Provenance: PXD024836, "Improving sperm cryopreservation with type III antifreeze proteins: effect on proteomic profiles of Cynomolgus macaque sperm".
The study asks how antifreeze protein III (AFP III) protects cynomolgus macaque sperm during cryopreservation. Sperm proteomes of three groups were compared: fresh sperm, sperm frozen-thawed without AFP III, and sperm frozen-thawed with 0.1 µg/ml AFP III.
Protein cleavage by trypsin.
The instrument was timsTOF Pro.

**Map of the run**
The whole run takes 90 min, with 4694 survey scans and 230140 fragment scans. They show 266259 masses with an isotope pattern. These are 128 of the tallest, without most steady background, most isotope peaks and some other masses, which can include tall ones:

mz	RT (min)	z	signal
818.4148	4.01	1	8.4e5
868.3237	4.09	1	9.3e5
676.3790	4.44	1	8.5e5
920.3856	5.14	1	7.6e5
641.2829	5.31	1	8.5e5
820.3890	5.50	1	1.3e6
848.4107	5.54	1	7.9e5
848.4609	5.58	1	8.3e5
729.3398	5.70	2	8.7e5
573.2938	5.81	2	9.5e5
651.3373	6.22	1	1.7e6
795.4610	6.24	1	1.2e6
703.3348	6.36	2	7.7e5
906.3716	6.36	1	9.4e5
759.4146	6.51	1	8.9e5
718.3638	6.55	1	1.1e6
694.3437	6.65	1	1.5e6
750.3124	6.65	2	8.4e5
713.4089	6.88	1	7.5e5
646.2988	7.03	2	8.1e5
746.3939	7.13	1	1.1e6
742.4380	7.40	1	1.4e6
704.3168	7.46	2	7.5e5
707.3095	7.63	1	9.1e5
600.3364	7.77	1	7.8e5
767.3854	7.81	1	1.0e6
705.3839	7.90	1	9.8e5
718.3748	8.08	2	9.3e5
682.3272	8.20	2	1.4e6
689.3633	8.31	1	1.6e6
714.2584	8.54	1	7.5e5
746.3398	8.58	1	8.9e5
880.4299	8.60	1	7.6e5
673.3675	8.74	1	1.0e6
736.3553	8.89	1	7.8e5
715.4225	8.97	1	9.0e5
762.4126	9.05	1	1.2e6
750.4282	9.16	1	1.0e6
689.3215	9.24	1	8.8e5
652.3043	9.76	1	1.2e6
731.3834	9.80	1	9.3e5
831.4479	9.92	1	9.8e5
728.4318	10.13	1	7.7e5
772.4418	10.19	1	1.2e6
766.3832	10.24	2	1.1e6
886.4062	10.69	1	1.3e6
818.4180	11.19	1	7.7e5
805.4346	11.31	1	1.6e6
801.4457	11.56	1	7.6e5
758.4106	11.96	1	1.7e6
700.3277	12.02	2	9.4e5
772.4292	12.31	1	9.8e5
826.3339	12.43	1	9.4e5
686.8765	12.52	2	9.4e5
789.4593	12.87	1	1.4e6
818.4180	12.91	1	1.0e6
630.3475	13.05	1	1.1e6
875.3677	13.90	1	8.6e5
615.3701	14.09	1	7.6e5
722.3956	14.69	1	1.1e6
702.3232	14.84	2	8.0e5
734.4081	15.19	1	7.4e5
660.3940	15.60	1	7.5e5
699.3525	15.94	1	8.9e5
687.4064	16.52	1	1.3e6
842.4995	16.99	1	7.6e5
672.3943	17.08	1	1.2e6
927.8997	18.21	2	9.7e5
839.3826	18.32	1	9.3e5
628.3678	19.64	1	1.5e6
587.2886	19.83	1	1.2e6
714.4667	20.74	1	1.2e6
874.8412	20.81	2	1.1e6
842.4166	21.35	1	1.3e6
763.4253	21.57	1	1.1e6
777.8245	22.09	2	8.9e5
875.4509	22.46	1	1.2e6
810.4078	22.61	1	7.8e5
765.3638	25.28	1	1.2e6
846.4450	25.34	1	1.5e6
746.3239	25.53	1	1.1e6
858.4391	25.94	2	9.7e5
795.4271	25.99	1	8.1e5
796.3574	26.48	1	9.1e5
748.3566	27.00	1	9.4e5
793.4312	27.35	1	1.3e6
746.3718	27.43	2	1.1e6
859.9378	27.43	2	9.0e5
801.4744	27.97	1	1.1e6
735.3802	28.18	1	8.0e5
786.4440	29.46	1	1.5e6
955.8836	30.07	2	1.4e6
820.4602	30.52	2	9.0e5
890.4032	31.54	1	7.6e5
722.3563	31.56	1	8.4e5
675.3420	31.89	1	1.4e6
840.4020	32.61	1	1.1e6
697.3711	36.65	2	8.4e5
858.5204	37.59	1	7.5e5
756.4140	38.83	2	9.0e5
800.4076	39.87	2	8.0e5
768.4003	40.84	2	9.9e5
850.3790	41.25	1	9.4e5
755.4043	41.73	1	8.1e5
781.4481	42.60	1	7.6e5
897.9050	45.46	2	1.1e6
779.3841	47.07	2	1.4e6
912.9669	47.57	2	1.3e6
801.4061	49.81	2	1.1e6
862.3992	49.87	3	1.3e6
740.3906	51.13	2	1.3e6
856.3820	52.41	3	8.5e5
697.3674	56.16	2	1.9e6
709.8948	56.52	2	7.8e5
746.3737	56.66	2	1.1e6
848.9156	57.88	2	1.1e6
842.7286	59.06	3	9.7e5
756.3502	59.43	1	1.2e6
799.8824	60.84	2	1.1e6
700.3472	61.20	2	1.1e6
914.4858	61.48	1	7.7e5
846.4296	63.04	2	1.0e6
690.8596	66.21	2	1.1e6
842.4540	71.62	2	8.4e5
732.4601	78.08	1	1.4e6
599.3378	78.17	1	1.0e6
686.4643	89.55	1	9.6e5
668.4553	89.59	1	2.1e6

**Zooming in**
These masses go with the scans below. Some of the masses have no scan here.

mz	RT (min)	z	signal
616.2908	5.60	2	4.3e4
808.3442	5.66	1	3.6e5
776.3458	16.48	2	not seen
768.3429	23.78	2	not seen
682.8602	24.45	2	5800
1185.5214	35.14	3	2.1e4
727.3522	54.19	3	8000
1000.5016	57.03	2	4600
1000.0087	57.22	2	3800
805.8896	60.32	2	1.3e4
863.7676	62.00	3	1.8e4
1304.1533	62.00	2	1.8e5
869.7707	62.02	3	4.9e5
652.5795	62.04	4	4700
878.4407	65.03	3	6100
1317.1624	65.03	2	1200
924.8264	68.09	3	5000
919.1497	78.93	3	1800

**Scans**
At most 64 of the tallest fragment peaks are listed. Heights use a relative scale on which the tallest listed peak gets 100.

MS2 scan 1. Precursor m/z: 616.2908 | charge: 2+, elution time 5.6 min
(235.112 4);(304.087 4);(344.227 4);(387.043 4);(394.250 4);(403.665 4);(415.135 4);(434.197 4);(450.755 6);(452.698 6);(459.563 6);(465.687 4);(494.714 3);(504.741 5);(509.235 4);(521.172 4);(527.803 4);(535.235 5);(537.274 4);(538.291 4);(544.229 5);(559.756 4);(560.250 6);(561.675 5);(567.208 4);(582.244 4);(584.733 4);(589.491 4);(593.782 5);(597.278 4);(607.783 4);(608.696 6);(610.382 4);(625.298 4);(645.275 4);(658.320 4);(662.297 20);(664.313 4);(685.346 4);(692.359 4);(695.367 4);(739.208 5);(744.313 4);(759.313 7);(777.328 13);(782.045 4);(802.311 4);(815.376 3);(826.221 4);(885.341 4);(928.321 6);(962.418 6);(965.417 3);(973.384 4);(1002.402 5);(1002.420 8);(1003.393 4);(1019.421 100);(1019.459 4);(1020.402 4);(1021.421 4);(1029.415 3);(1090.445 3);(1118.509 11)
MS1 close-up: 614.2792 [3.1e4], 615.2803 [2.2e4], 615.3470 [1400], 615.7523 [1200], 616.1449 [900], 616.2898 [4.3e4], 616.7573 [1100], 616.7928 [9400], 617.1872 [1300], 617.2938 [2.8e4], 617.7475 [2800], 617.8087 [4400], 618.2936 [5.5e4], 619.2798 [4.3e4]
Peptide call: IVGGQDTQEER
Conf.: strong, 90%
Fragment annotation: 544.229 is y4-NH3, 559.756 is y10++, 607.783 is precursor-NH3++, 645.275 is y5-NH3, 759.313 is y6-H2O, 777.328 is y6, 962.418 is y8, 1002.420 is y9-NH3, 1019.421 is y9, 1118.509 is y10

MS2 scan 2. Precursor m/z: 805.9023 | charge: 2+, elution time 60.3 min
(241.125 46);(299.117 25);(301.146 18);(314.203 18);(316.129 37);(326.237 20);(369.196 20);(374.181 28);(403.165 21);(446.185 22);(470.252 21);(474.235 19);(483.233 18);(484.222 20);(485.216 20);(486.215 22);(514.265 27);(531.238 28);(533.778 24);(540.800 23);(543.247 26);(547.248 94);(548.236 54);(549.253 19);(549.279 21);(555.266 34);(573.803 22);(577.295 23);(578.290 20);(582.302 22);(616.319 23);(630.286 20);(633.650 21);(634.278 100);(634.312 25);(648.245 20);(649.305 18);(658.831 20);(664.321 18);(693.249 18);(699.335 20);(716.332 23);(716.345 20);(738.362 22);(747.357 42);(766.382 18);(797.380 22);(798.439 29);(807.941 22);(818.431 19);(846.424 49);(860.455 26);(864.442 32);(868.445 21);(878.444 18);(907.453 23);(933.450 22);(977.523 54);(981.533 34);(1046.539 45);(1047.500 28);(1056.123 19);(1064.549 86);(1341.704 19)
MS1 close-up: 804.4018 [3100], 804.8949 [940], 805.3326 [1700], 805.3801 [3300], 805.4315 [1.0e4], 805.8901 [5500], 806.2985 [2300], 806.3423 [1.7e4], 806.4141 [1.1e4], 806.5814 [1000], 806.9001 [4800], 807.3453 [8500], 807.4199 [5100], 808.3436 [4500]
Peptide call: VVSQYSSLLSPMSVN
Conf.: strong, 90%
Fragment annotation: 301.146 is y3-H2O, 314.203 is internal-SLL, 316.129 is internal-SPM, 547.248 is y5, 577.295 is b5, 634.278 is y6, 664.321 is b6, 747.357 is y7, 797.380 is precursor-NH3++, 846.424 is b8-H2O, 860.455 is y8, 864.442 is b8, 977.523 is b9, 1046.539 is b10-H2O, 1064.549 is b10

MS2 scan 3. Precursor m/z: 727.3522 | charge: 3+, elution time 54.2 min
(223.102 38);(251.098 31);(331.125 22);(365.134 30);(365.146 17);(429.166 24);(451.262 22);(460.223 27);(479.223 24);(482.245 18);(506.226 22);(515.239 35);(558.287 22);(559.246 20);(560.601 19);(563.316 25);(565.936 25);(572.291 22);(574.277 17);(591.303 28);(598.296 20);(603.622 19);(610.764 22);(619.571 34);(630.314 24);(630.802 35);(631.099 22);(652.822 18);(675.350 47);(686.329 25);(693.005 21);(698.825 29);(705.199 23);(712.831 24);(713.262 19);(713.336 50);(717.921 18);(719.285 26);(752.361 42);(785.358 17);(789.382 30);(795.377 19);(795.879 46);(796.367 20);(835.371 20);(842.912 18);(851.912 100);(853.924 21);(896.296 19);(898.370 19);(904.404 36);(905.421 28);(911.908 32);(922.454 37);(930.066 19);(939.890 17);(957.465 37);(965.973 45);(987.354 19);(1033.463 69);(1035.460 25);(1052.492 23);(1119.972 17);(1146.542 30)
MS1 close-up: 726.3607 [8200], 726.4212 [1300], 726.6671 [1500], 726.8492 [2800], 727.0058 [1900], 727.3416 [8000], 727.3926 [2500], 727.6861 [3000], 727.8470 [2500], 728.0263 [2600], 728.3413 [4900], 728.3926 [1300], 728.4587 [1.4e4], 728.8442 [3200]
Peptide call: SYNILSQDLLEDNSHLYR
Conf.: very strong, 99%
Fragment annotation: 223.102 is a2, 251.098 is b2, 365.146 is b3, 451.262 is y3, 460.223 is b4-H2O, 563.316 is a5, 574.277 is b5-NH3, 591.303 is b5, 630.314 is y10++, 675.350 is y5, 789.382 is b7-NH3, 795.377 is y13++, 842.912 is y14-H2O++, 851.912 is y14++, 904.404 is b8-NH3, 1033.463 is y8, 1146.542 is y9

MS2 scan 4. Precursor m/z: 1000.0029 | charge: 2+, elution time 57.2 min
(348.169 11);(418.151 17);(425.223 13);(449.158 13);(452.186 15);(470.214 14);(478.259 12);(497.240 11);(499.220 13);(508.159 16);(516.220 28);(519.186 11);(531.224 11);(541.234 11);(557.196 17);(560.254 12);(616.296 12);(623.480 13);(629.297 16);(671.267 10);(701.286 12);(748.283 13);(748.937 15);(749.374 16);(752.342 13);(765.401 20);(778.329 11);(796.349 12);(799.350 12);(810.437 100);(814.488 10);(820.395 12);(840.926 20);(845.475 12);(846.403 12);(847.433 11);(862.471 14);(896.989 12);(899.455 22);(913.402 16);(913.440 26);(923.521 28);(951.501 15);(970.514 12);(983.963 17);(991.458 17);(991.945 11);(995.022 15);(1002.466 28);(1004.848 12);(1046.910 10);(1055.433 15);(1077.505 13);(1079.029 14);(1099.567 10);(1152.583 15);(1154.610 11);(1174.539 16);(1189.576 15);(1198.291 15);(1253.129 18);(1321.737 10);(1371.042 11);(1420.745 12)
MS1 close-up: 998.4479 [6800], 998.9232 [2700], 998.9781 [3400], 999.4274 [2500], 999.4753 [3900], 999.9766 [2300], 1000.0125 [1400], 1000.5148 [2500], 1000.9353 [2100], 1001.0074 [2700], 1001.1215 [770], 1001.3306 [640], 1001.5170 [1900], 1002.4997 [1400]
Peptide call: EC(+57.02)SQPVLVYIPPQAELR
Conf.: strong, 90%
Fragment annotation: 701.286 is b6, 796.349 is b7-H2O, 810.437 is y7, 913.440 is b8, 923.521 is y8, 1189.576 is b10

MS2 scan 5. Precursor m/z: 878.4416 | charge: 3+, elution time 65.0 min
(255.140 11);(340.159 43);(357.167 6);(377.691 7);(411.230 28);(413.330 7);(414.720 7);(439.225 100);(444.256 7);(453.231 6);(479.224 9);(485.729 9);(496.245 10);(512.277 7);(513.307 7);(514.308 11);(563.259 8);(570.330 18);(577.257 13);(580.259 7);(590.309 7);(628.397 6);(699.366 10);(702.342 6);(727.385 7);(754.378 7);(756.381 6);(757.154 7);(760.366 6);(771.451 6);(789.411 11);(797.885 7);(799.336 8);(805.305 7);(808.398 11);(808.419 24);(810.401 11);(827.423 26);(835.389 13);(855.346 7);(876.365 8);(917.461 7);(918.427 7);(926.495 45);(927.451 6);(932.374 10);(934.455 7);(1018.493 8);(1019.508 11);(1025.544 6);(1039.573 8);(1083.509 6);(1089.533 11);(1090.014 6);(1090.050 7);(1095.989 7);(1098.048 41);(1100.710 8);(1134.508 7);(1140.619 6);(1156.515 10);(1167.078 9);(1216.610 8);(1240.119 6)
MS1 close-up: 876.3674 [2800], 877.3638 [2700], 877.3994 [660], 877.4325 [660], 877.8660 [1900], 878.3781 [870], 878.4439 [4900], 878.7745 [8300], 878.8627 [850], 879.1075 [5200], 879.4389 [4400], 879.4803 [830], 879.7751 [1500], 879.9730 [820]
Peptide call: (+26.02)-AGGAGVPAFYTPTGYGTLVQEGGAPIR
Conf.: strong, 90%
Fragment annotation: 340.159 is b5, 411.230 is a6, 439.225 is b6, 479.224 is internal-PAFY, 513.307 is y5, 570.330 is y6, 577.257 is internal-PTGYGT, 699.366 is y7, 754.378 is b9, 808.419 is y16++, 810.401 is y8-NH3, 827.423 is y8, 917.461 is b10, 926.495 is y9, 1018.493 is b11, 1039.573 is y10, 1089.533 is y21-NH3++, 1098.048 is y21++, 1140.619 is y11, 1167.078 is y23-H2O++, 1216.610 is b13, 1240.119 is y25++

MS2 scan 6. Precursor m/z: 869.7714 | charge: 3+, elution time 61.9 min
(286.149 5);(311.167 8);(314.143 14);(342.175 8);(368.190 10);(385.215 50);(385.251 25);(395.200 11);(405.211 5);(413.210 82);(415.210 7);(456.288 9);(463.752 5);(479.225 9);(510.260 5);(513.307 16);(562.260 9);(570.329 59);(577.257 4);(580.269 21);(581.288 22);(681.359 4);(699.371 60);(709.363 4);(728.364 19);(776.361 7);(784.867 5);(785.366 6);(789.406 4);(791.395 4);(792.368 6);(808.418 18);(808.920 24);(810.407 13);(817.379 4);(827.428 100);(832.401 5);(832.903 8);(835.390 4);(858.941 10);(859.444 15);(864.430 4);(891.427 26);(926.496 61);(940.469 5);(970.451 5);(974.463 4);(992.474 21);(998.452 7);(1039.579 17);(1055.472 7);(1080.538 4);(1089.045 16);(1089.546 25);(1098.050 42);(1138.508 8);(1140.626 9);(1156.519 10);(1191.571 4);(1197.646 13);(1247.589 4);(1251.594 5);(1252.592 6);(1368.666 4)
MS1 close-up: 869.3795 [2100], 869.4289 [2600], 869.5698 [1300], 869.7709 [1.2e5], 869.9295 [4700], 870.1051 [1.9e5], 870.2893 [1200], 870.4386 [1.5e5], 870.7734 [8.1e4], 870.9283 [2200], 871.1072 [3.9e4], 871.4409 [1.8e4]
Compared with scan 5, this peptide measures about 26.01 Da lighter. Shared peaks include that scan's y6, y7, y8, y9, y10, y11, y16++ and y21++. Moved by the same mass: that scan's b5 to 314.143, b6 to 413.210, b9 to 728.364, b11 to 992.474.
Peptide call: AGGAGVPAFYTPTGYGTLVQEGGAPIR
Conf.: very strong, 99%
Fragment annotation: 286.149 is a5, 314.143 is b5, 385.215 is a6, 385.251 is y3, 395.200 is b6-H2O, 405.211 is y8-H2O++, 413.210 is b6, 456.288 is y4, 463.752 is y9++, 479.225 is internal-PAFY, 510.260 is b7, 513.307 is y5, 570.329 is y6, 577.257 is internal-PTGYGT, 580.269 is internal-PAFYT, 681.359 is y7-H2O, 699.371 is y7, 709.363 is y14++, 728.364 is b9, 808.418 is y16++, 808.920 is y16++ isotope, 810.407 is y8-NH3, 827.428 is y8, 858.941 is y17++, 859.444 is y17++ isotope, 891.427 is b10, 926.496 is y9, 940.469 is y18++, 974.463 is b11-H2O, 992.474 is b11, 1039.579 is y10, 1089.045 is y21-H2O++, 1089.546 is y21-H2O++ isotope, 1098.050 is y21++, 1140.626 is y11, 1197.646 is y12, 1247.589 is b14

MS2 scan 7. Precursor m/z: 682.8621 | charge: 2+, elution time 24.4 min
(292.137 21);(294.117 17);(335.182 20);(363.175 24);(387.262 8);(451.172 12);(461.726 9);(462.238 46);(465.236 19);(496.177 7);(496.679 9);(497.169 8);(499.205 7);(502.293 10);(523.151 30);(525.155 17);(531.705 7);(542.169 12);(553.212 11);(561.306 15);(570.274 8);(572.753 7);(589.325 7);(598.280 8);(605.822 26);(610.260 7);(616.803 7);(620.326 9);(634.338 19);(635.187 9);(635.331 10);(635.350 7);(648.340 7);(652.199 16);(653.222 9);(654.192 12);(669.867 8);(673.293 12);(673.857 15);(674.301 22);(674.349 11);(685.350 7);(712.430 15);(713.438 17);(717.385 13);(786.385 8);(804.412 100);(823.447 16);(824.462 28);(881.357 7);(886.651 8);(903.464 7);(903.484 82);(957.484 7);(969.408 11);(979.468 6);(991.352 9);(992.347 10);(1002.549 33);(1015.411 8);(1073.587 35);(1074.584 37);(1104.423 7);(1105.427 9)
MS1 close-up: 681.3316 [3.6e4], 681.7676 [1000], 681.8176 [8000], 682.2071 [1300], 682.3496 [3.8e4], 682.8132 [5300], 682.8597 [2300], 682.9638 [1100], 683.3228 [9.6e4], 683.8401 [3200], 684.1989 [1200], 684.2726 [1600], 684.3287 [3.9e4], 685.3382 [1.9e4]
Peptide call: PGHAVVSQSDVLR
Conf.: very strong, 99%
Fragment annotation: 292.137 is b3, 335.182 is a4, 363.175 is b4, 387.262 is y3, 462.238 is b5, 502.293 is y4, 561.306 is b6, 589.325 is y5, 605.822 is y11++, 634.338 is y12++, 648.340 is b7, 673.857 is precursor-H2O++, 674.349 is precursor-NH3++, 717.385 is y6, 804.412 is y7, 903.484 is y8, 1002.549 is y9, 1073.587 is y10, 1074.584 is y10 isotope

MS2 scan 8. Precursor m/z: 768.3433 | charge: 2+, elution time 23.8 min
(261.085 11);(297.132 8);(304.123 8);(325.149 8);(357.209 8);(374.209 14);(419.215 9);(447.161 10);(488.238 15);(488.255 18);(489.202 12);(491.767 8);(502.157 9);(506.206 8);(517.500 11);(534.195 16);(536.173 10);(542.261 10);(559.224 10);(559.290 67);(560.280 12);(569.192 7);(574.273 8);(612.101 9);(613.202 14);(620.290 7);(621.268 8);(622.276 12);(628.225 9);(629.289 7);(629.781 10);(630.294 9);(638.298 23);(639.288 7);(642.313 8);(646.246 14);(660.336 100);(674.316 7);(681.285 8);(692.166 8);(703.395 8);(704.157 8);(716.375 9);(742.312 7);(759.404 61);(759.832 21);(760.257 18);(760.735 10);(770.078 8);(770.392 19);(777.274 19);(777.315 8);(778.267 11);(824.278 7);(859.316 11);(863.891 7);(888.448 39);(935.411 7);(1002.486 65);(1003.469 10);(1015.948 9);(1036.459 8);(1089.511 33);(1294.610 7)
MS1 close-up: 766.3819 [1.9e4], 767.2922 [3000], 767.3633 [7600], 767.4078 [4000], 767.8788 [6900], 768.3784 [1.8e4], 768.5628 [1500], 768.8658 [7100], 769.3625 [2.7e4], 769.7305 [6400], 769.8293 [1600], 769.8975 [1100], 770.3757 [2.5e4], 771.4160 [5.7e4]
Peptide call: MEWSNEVTANAQR
Conf.: very strong, 99%
Fragment annotation: 261.085 is b2, 374.209 is y3, 447.161 is b3, 488.255 is y4, 534.195 is b4, 542.261 is y5-NH3, 559.290 is y5, 629.289 is y11-H2O++, 629.781 is y11-NH3++, 638.298 is y11++, 642.313 is y6-H2O, 660.336 is y6, 759.404 is y7, 759.832 is precursor-NH3++, 760.257 is b6-NH3, 777.274 is b6, 859.316 is b7-NH3, 888.448 is y8, 1002.486 is y9, 1089.511 is y10

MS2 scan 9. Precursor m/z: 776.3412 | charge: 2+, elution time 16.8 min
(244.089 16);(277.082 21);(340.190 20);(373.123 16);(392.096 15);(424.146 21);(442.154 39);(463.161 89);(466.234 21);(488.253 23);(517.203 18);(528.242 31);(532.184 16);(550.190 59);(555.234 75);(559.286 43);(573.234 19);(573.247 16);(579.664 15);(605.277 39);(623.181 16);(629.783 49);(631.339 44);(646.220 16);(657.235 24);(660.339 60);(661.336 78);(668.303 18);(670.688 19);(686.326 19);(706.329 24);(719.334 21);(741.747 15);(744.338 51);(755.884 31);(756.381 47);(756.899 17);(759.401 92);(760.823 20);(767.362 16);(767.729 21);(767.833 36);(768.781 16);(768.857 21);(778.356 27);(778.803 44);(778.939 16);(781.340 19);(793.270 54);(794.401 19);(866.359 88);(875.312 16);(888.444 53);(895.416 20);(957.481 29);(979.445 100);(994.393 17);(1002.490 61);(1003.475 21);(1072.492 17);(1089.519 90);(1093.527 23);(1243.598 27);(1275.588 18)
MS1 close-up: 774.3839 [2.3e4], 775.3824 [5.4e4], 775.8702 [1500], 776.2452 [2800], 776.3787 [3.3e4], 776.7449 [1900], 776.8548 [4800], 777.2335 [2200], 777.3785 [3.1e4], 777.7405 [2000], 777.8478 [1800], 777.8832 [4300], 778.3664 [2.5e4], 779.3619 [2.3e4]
Relative to scan 8, this peptide measures about 16.00 Da heavier. Recurring here: scan 8's y4, y5, y6, y7, y8, y9 and y10. Moved by the same mass: scan 8's b2 to 277.082, b3 to 463.161, b4 to 550.190, b6 to 793.270.
Peptide call: M(+15.99)EWSNEVTANAQR
Conf.: very strong, 99%
Fragment annotation: 277.082 is b2, 463.161 is b3, 488.253 is y4, 532.184 is b4-H2O, 550.190 is b4, 559.286 is y5, 629.783 is y11-NH3++, 646.220 is b5-H2O, 660.339 is y6, 744.338 is precursor-CH4SO++, 759.401 is y7, 767.833 is precursor-NH3++, 793.270 is b6, 875.312 is b7-NH3, 888.444 is y8, 1002.490 is y9, 1072.492 is y10-NH3, 1089.519 is y10, 1275.588 is y11

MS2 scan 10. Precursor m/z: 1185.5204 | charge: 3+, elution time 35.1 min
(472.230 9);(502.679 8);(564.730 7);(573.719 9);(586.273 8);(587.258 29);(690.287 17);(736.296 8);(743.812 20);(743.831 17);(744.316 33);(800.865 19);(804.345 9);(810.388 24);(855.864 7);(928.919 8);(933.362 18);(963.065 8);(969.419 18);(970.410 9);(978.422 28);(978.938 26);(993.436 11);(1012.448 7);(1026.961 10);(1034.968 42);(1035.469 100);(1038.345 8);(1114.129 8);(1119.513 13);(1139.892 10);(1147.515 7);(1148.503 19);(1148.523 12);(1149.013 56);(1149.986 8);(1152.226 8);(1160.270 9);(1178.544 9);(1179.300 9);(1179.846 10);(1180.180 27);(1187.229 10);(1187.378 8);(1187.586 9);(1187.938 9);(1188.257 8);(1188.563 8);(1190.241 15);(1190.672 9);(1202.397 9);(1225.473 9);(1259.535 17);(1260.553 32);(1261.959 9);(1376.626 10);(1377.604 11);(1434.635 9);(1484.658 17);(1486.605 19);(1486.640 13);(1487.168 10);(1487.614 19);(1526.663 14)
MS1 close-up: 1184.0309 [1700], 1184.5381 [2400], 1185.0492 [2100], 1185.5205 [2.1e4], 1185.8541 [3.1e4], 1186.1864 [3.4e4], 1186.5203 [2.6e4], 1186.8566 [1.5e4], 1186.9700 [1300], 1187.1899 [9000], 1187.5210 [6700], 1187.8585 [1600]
Peptide call: DKDIDPSC(+57.02)QSLPVDEQQIPAEQQENPSGNC(+57.02)R
Conf.: weak, 60%
Lower-ranked matches: something unlisted [weak, 40%]
Fragment annotation: 472.230 is b4, 564.730 is b10-H2O++, 587.258 is b5, 690.287 is y6, 743.812 is y13++, 744.316 is y13++ isotope, 804.345 is y7, 855.864 is y15-NH3++, 933.362 is y8, 969.419 is b17-H2O++, 978.422 is b17++, 1034.968 is b18++, 1035.469 is b18++ isotope, 1148.523 is y20++, 1179.846 is precursor-NH3+++, 1180.180 is precursor-NH3+++ isotope, 1259.535 is b11, 1484.658 is y26++, 1486.640 is y13

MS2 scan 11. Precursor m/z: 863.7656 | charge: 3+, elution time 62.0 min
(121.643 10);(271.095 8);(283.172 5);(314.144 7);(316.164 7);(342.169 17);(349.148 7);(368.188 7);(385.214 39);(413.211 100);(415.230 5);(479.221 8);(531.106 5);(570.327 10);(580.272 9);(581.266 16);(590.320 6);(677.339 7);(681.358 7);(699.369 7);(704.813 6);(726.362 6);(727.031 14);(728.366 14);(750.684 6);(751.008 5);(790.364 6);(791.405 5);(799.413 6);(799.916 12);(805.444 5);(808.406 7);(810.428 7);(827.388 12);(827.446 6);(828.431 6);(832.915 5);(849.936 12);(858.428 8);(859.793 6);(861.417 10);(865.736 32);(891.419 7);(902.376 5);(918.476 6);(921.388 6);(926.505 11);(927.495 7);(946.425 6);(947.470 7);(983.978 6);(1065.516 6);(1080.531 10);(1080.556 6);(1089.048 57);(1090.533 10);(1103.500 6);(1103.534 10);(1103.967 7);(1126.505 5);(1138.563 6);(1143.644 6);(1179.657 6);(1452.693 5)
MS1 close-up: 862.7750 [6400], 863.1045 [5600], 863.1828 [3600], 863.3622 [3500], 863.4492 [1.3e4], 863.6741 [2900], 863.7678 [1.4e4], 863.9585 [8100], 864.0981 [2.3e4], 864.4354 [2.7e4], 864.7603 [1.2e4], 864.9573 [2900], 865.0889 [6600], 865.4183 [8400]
Peptide call: AGGAGVPAFYTPTGYGT(-18.01)LVQEGGAPIR
Conf.: very weak, 20%
Lower-ranked matches: AGGAGVPAFYTPT(-18.01)GYGTLVQEGGAPIR [very weak, 15%]; something unlisted [moderate, 65%]
Too few site-determining ions to place the modification firmly.
Fragment annotation, assuming the first: 314.144 is b5, 316.164 is internal-PAF, 385.214 is a6, 413.211 is b6, 415.230 is internal-VPAF, 479.221 is internal-PAFY, 570.327 is y6, 580.272 is internal-PAFYT, 590.320 is y12++, 681.358 is y7-H2O, 699.369 is y7, 728.366 is b9, 799.413 is y16++, 799.916 is y16++ isotope, 827.446 is y8, 849.936 is y17++, 891.419 is b10, 926.505 is y9, 1080.531 is y21-NH3++, 1089.048 is y21++, 1138.563 is y22++, 1179.657 is y12

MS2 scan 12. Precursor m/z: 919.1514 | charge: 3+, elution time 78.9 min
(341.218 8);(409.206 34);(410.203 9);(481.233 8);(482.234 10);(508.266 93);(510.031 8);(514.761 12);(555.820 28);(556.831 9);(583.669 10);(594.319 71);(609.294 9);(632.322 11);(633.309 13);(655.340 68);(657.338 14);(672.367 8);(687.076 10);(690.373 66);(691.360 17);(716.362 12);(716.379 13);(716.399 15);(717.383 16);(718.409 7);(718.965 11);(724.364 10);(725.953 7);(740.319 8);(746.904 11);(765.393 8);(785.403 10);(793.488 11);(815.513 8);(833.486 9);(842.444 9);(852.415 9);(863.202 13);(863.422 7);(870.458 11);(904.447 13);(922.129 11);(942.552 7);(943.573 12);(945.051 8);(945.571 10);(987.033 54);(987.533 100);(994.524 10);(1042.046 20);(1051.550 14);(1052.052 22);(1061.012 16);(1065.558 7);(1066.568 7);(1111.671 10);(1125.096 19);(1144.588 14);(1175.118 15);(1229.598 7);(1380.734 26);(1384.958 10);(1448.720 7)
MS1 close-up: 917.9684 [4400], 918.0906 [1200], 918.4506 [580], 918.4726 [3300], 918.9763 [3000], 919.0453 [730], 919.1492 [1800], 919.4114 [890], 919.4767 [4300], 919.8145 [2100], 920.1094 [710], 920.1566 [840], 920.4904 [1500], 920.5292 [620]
Peptide call: (-17.03)-QSPIVFQPPSQALPGDPALLPGQSVTK
Conf.: strong, 90%
Fragment annotation: 409.206 is b4, 410.203 is internal-QPPS, 508.266 is b5, 555.820 is y11++, 594.319 is internal-PPSQAL, 655.340 is b6, 690.373 is y14++, 716.399 is y7, 746.904 is y15++, 765.393 is b7-H2O, 863.422 is b8-NH3, 942.552 is y9, 987.033 is y20++, 987.533 is y20++ isotope, 1042.046 is y21-H2O++

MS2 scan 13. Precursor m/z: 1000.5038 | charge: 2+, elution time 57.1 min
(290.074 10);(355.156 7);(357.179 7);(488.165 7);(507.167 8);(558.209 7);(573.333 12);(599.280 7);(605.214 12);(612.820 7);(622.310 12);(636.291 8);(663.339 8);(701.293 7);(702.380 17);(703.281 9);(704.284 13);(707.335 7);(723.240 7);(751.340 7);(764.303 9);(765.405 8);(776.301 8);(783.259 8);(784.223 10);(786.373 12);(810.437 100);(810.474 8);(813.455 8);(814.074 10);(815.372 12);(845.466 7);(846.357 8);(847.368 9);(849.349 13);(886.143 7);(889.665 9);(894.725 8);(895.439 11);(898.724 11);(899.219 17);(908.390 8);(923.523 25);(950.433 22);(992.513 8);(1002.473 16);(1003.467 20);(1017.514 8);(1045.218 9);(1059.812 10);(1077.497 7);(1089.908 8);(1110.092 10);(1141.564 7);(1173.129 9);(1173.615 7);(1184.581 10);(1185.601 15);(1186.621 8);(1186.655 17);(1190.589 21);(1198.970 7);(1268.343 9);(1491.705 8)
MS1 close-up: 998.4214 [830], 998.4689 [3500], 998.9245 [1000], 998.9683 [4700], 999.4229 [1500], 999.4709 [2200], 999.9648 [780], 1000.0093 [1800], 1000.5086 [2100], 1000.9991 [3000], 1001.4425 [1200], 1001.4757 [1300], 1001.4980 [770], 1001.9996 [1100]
Peptide call: unassigned

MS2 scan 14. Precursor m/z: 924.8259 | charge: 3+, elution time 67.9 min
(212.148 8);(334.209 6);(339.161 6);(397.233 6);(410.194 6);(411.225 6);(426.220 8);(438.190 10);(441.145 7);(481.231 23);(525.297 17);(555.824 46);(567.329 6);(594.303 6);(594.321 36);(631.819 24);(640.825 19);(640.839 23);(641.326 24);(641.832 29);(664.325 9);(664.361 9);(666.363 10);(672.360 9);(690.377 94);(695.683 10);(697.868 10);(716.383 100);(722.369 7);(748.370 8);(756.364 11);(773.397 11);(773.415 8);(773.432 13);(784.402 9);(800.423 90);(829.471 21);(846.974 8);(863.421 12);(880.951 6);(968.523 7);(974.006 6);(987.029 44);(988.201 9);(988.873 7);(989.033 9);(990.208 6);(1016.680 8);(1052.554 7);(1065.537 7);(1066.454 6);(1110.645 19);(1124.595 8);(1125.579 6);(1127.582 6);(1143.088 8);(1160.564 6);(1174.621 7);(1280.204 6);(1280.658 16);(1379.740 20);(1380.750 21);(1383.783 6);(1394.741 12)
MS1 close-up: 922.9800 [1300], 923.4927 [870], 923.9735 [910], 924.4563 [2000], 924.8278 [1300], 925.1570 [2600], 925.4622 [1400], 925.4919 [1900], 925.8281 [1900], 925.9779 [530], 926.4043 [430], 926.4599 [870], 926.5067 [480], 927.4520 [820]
Relative to scan 12, this peptide measures about 17.02 Da heavier. Shared peaks include that scan's y7, y11++, y14++ and y20++. Shifted by that mass: that scan's b5 to 525.297, b6 to 672.360.
Peptide call: QSPIVFQPPSQALPGDPALLPGQSVTK
Conf.: strong, 90%
Fragment annotation: 525.297 is b5, 555.824 is y11++, 594.321 is internal-PPSQAL, 672.360 is b6, 690.377 is y14++, 716.383 is y7, 773.432 is y16-H2O++, 800.423 is b7, 829.471 is y8, 987.029 is y20++, 1110.645 is y11, 1124.595 is y22++, 1280.658 is b12, 1379.740 is y14, 1380.750 is y14 isotope

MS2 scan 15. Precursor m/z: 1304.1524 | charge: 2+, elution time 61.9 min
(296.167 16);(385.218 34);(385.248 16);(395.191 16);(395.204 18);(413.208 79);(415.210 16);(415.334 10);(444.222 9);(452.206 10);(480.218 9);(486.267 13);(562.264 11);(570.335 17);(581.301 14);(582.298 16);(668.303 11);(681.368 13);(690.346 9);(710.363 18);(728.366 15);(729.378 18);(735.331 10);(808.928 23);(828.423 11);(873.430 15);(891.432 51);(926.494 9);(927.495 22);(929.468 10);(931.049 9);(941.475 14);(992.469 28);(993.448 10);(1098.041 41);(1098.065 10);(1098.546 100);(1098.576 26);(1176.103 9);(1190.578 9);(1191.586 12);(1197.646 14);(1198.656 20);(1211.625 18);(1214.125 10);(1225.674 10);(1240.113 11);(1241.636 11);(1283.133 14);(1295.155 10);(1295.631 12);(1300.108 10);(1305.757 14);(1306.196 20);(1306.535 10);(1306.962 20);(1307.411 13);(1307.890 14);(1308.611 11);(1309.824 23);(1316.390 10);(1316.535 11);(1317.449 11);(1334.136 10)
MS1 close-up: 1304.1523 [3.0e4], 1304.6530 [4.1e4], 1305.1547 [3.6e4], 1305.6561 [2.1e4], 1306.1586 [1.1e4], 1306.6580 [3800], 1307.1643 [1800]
The same neutral mass as scan 6, in a different charge state and at about the same time. The peaks in common include scan 6's b9, b10, b11, y3, y6, y9, y12 and y21++.
Peptide call: AGGAGVPAFYTPTGYGTLVQEGGAPIR
Conf.: strong, 90%
Fragment annotation: 385.218 is a6, 385.248 is y3, 395.204 is b6-H2O, 413.208 is b6, 570.335 is y6, 581.301 is b8, 681.368 is y7-H2O, 710.363 is b9-H2O, 728.366 is b9, 873.430 is b10-H2O, 891.432 is b10, 926.494 is y9, 992.469 is b11, 1098.065 is y21++, 1098.576 is y21++ isotope, 1176.103 is y23++, 1190.578 is b13, 1191.586 is b13 isotope, 1197.646 is y12, 1198.656 is y12 isotope, 1211.625 is y24++, 1240.113 is y25++, 1295.155 is precursor-H2O++, 1295.631 is precursor-NH3++

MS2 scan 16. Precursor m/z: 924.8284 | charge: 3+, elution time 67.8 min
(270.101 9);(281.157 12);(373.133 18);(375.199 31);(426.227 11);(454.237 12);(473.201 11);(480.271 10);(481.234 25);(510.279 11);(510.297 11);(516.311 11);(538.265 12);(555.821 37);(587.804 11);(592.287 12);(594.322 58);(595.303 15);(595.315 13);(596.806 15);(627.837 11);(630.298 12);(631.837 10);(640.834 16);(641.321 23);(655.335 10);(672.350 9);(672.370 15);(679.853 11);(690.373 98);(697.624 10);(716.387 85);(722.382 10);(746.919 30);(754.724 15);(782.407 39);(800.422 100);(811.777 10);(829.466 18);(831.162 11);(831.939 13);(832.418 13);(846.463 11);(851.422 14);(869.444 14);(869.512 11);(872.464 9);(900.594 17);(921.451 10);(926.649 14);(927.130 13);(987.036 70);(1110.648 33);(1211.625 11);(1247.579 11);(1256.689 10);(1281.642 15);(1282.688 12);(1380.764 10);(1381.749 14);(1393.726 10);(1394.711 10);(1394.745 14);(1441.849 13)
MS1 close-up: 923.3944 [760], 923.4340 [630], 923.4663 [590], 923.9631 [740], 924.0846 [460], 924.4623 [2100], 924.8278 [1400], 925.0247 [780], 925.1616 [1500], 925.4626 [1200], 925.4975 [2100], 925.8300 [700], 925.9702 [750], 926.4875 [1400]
The same precursor as scan 14 and at about the same time. Recurring here: scan 14's b6, b7, y7, y8, y11, y11++, y14++ and y20++.
Peptide call: QSPIVFQPPSQALPGDPALLPGQSVTK
Conf.: strong, 90%
Fragment annotation: 375.199 is internal-VFQ, 426.227 is b4, 481.234 is internal-PPSQA, 555.821 is y11++, 594.322 is internal-PPSQAL, 655.335 is b6-NH3, 672.370 is b6, 690.373 is y14++, 716.387 is y7, 746.919 is y15++, 782.407 is b7-H2O, 800.422 is b7, 829.466 is y8, 846.463 is y17++, 987.036 is y20++, 1110.648 is y11, 1282.688 is y13, 1393.726 is b13

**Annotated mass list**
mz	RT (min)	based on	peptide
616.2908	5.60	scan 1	IVGGQDTQEER
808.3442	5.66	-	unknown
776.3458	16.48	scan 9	M(+15.99)EWSNEVTANAQR
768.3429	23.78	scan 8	MEWSNEVTANAQR
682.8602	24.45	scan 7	PGHAVVSQSDVLR
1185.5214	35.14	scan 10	DKDIDPSC(+57.02)QSLPVDEQQIPAEQQENPSGNC(+57.02)R (uncertain)
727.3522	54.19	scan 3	SYNILSQDLLEDNSHLYR
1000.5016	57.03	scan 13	unknown
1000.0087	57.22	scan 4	EC(+57.02)SQPVLVYIPPQAELR
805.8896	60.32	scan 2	VVSQYSSLLSPMSVN
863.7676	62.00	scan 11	AGGAGVPAFYTPTGYGT(-18.01)LVQEGGAPIR (only a guess)
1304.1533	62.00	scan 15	AGGAGVPAFYTPTGYGTLVQEGGAPIR
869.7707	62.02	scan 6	AGGAGVPAFYTPTGYGTLVQEGGAPIR
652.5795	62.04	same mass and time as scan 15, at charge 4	AGGAGVPAFYTPTGYGTLVQEGGAPIR
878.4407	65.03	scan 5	(+26.02)-AGGAGVPAFYTPTGYGTLVQEGGAPIR
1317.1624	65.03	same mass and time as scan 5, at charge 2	(+26.02)-AGGAGVPAFYTPTGYGTLVQEGGAPIR
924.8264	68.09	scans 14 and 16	QSPIVFQPPSQALPGDPALLPGQSVTK
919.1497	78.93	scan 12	(-17.03)-QSPIVFQPPSQALPGDPALLPGQSVTK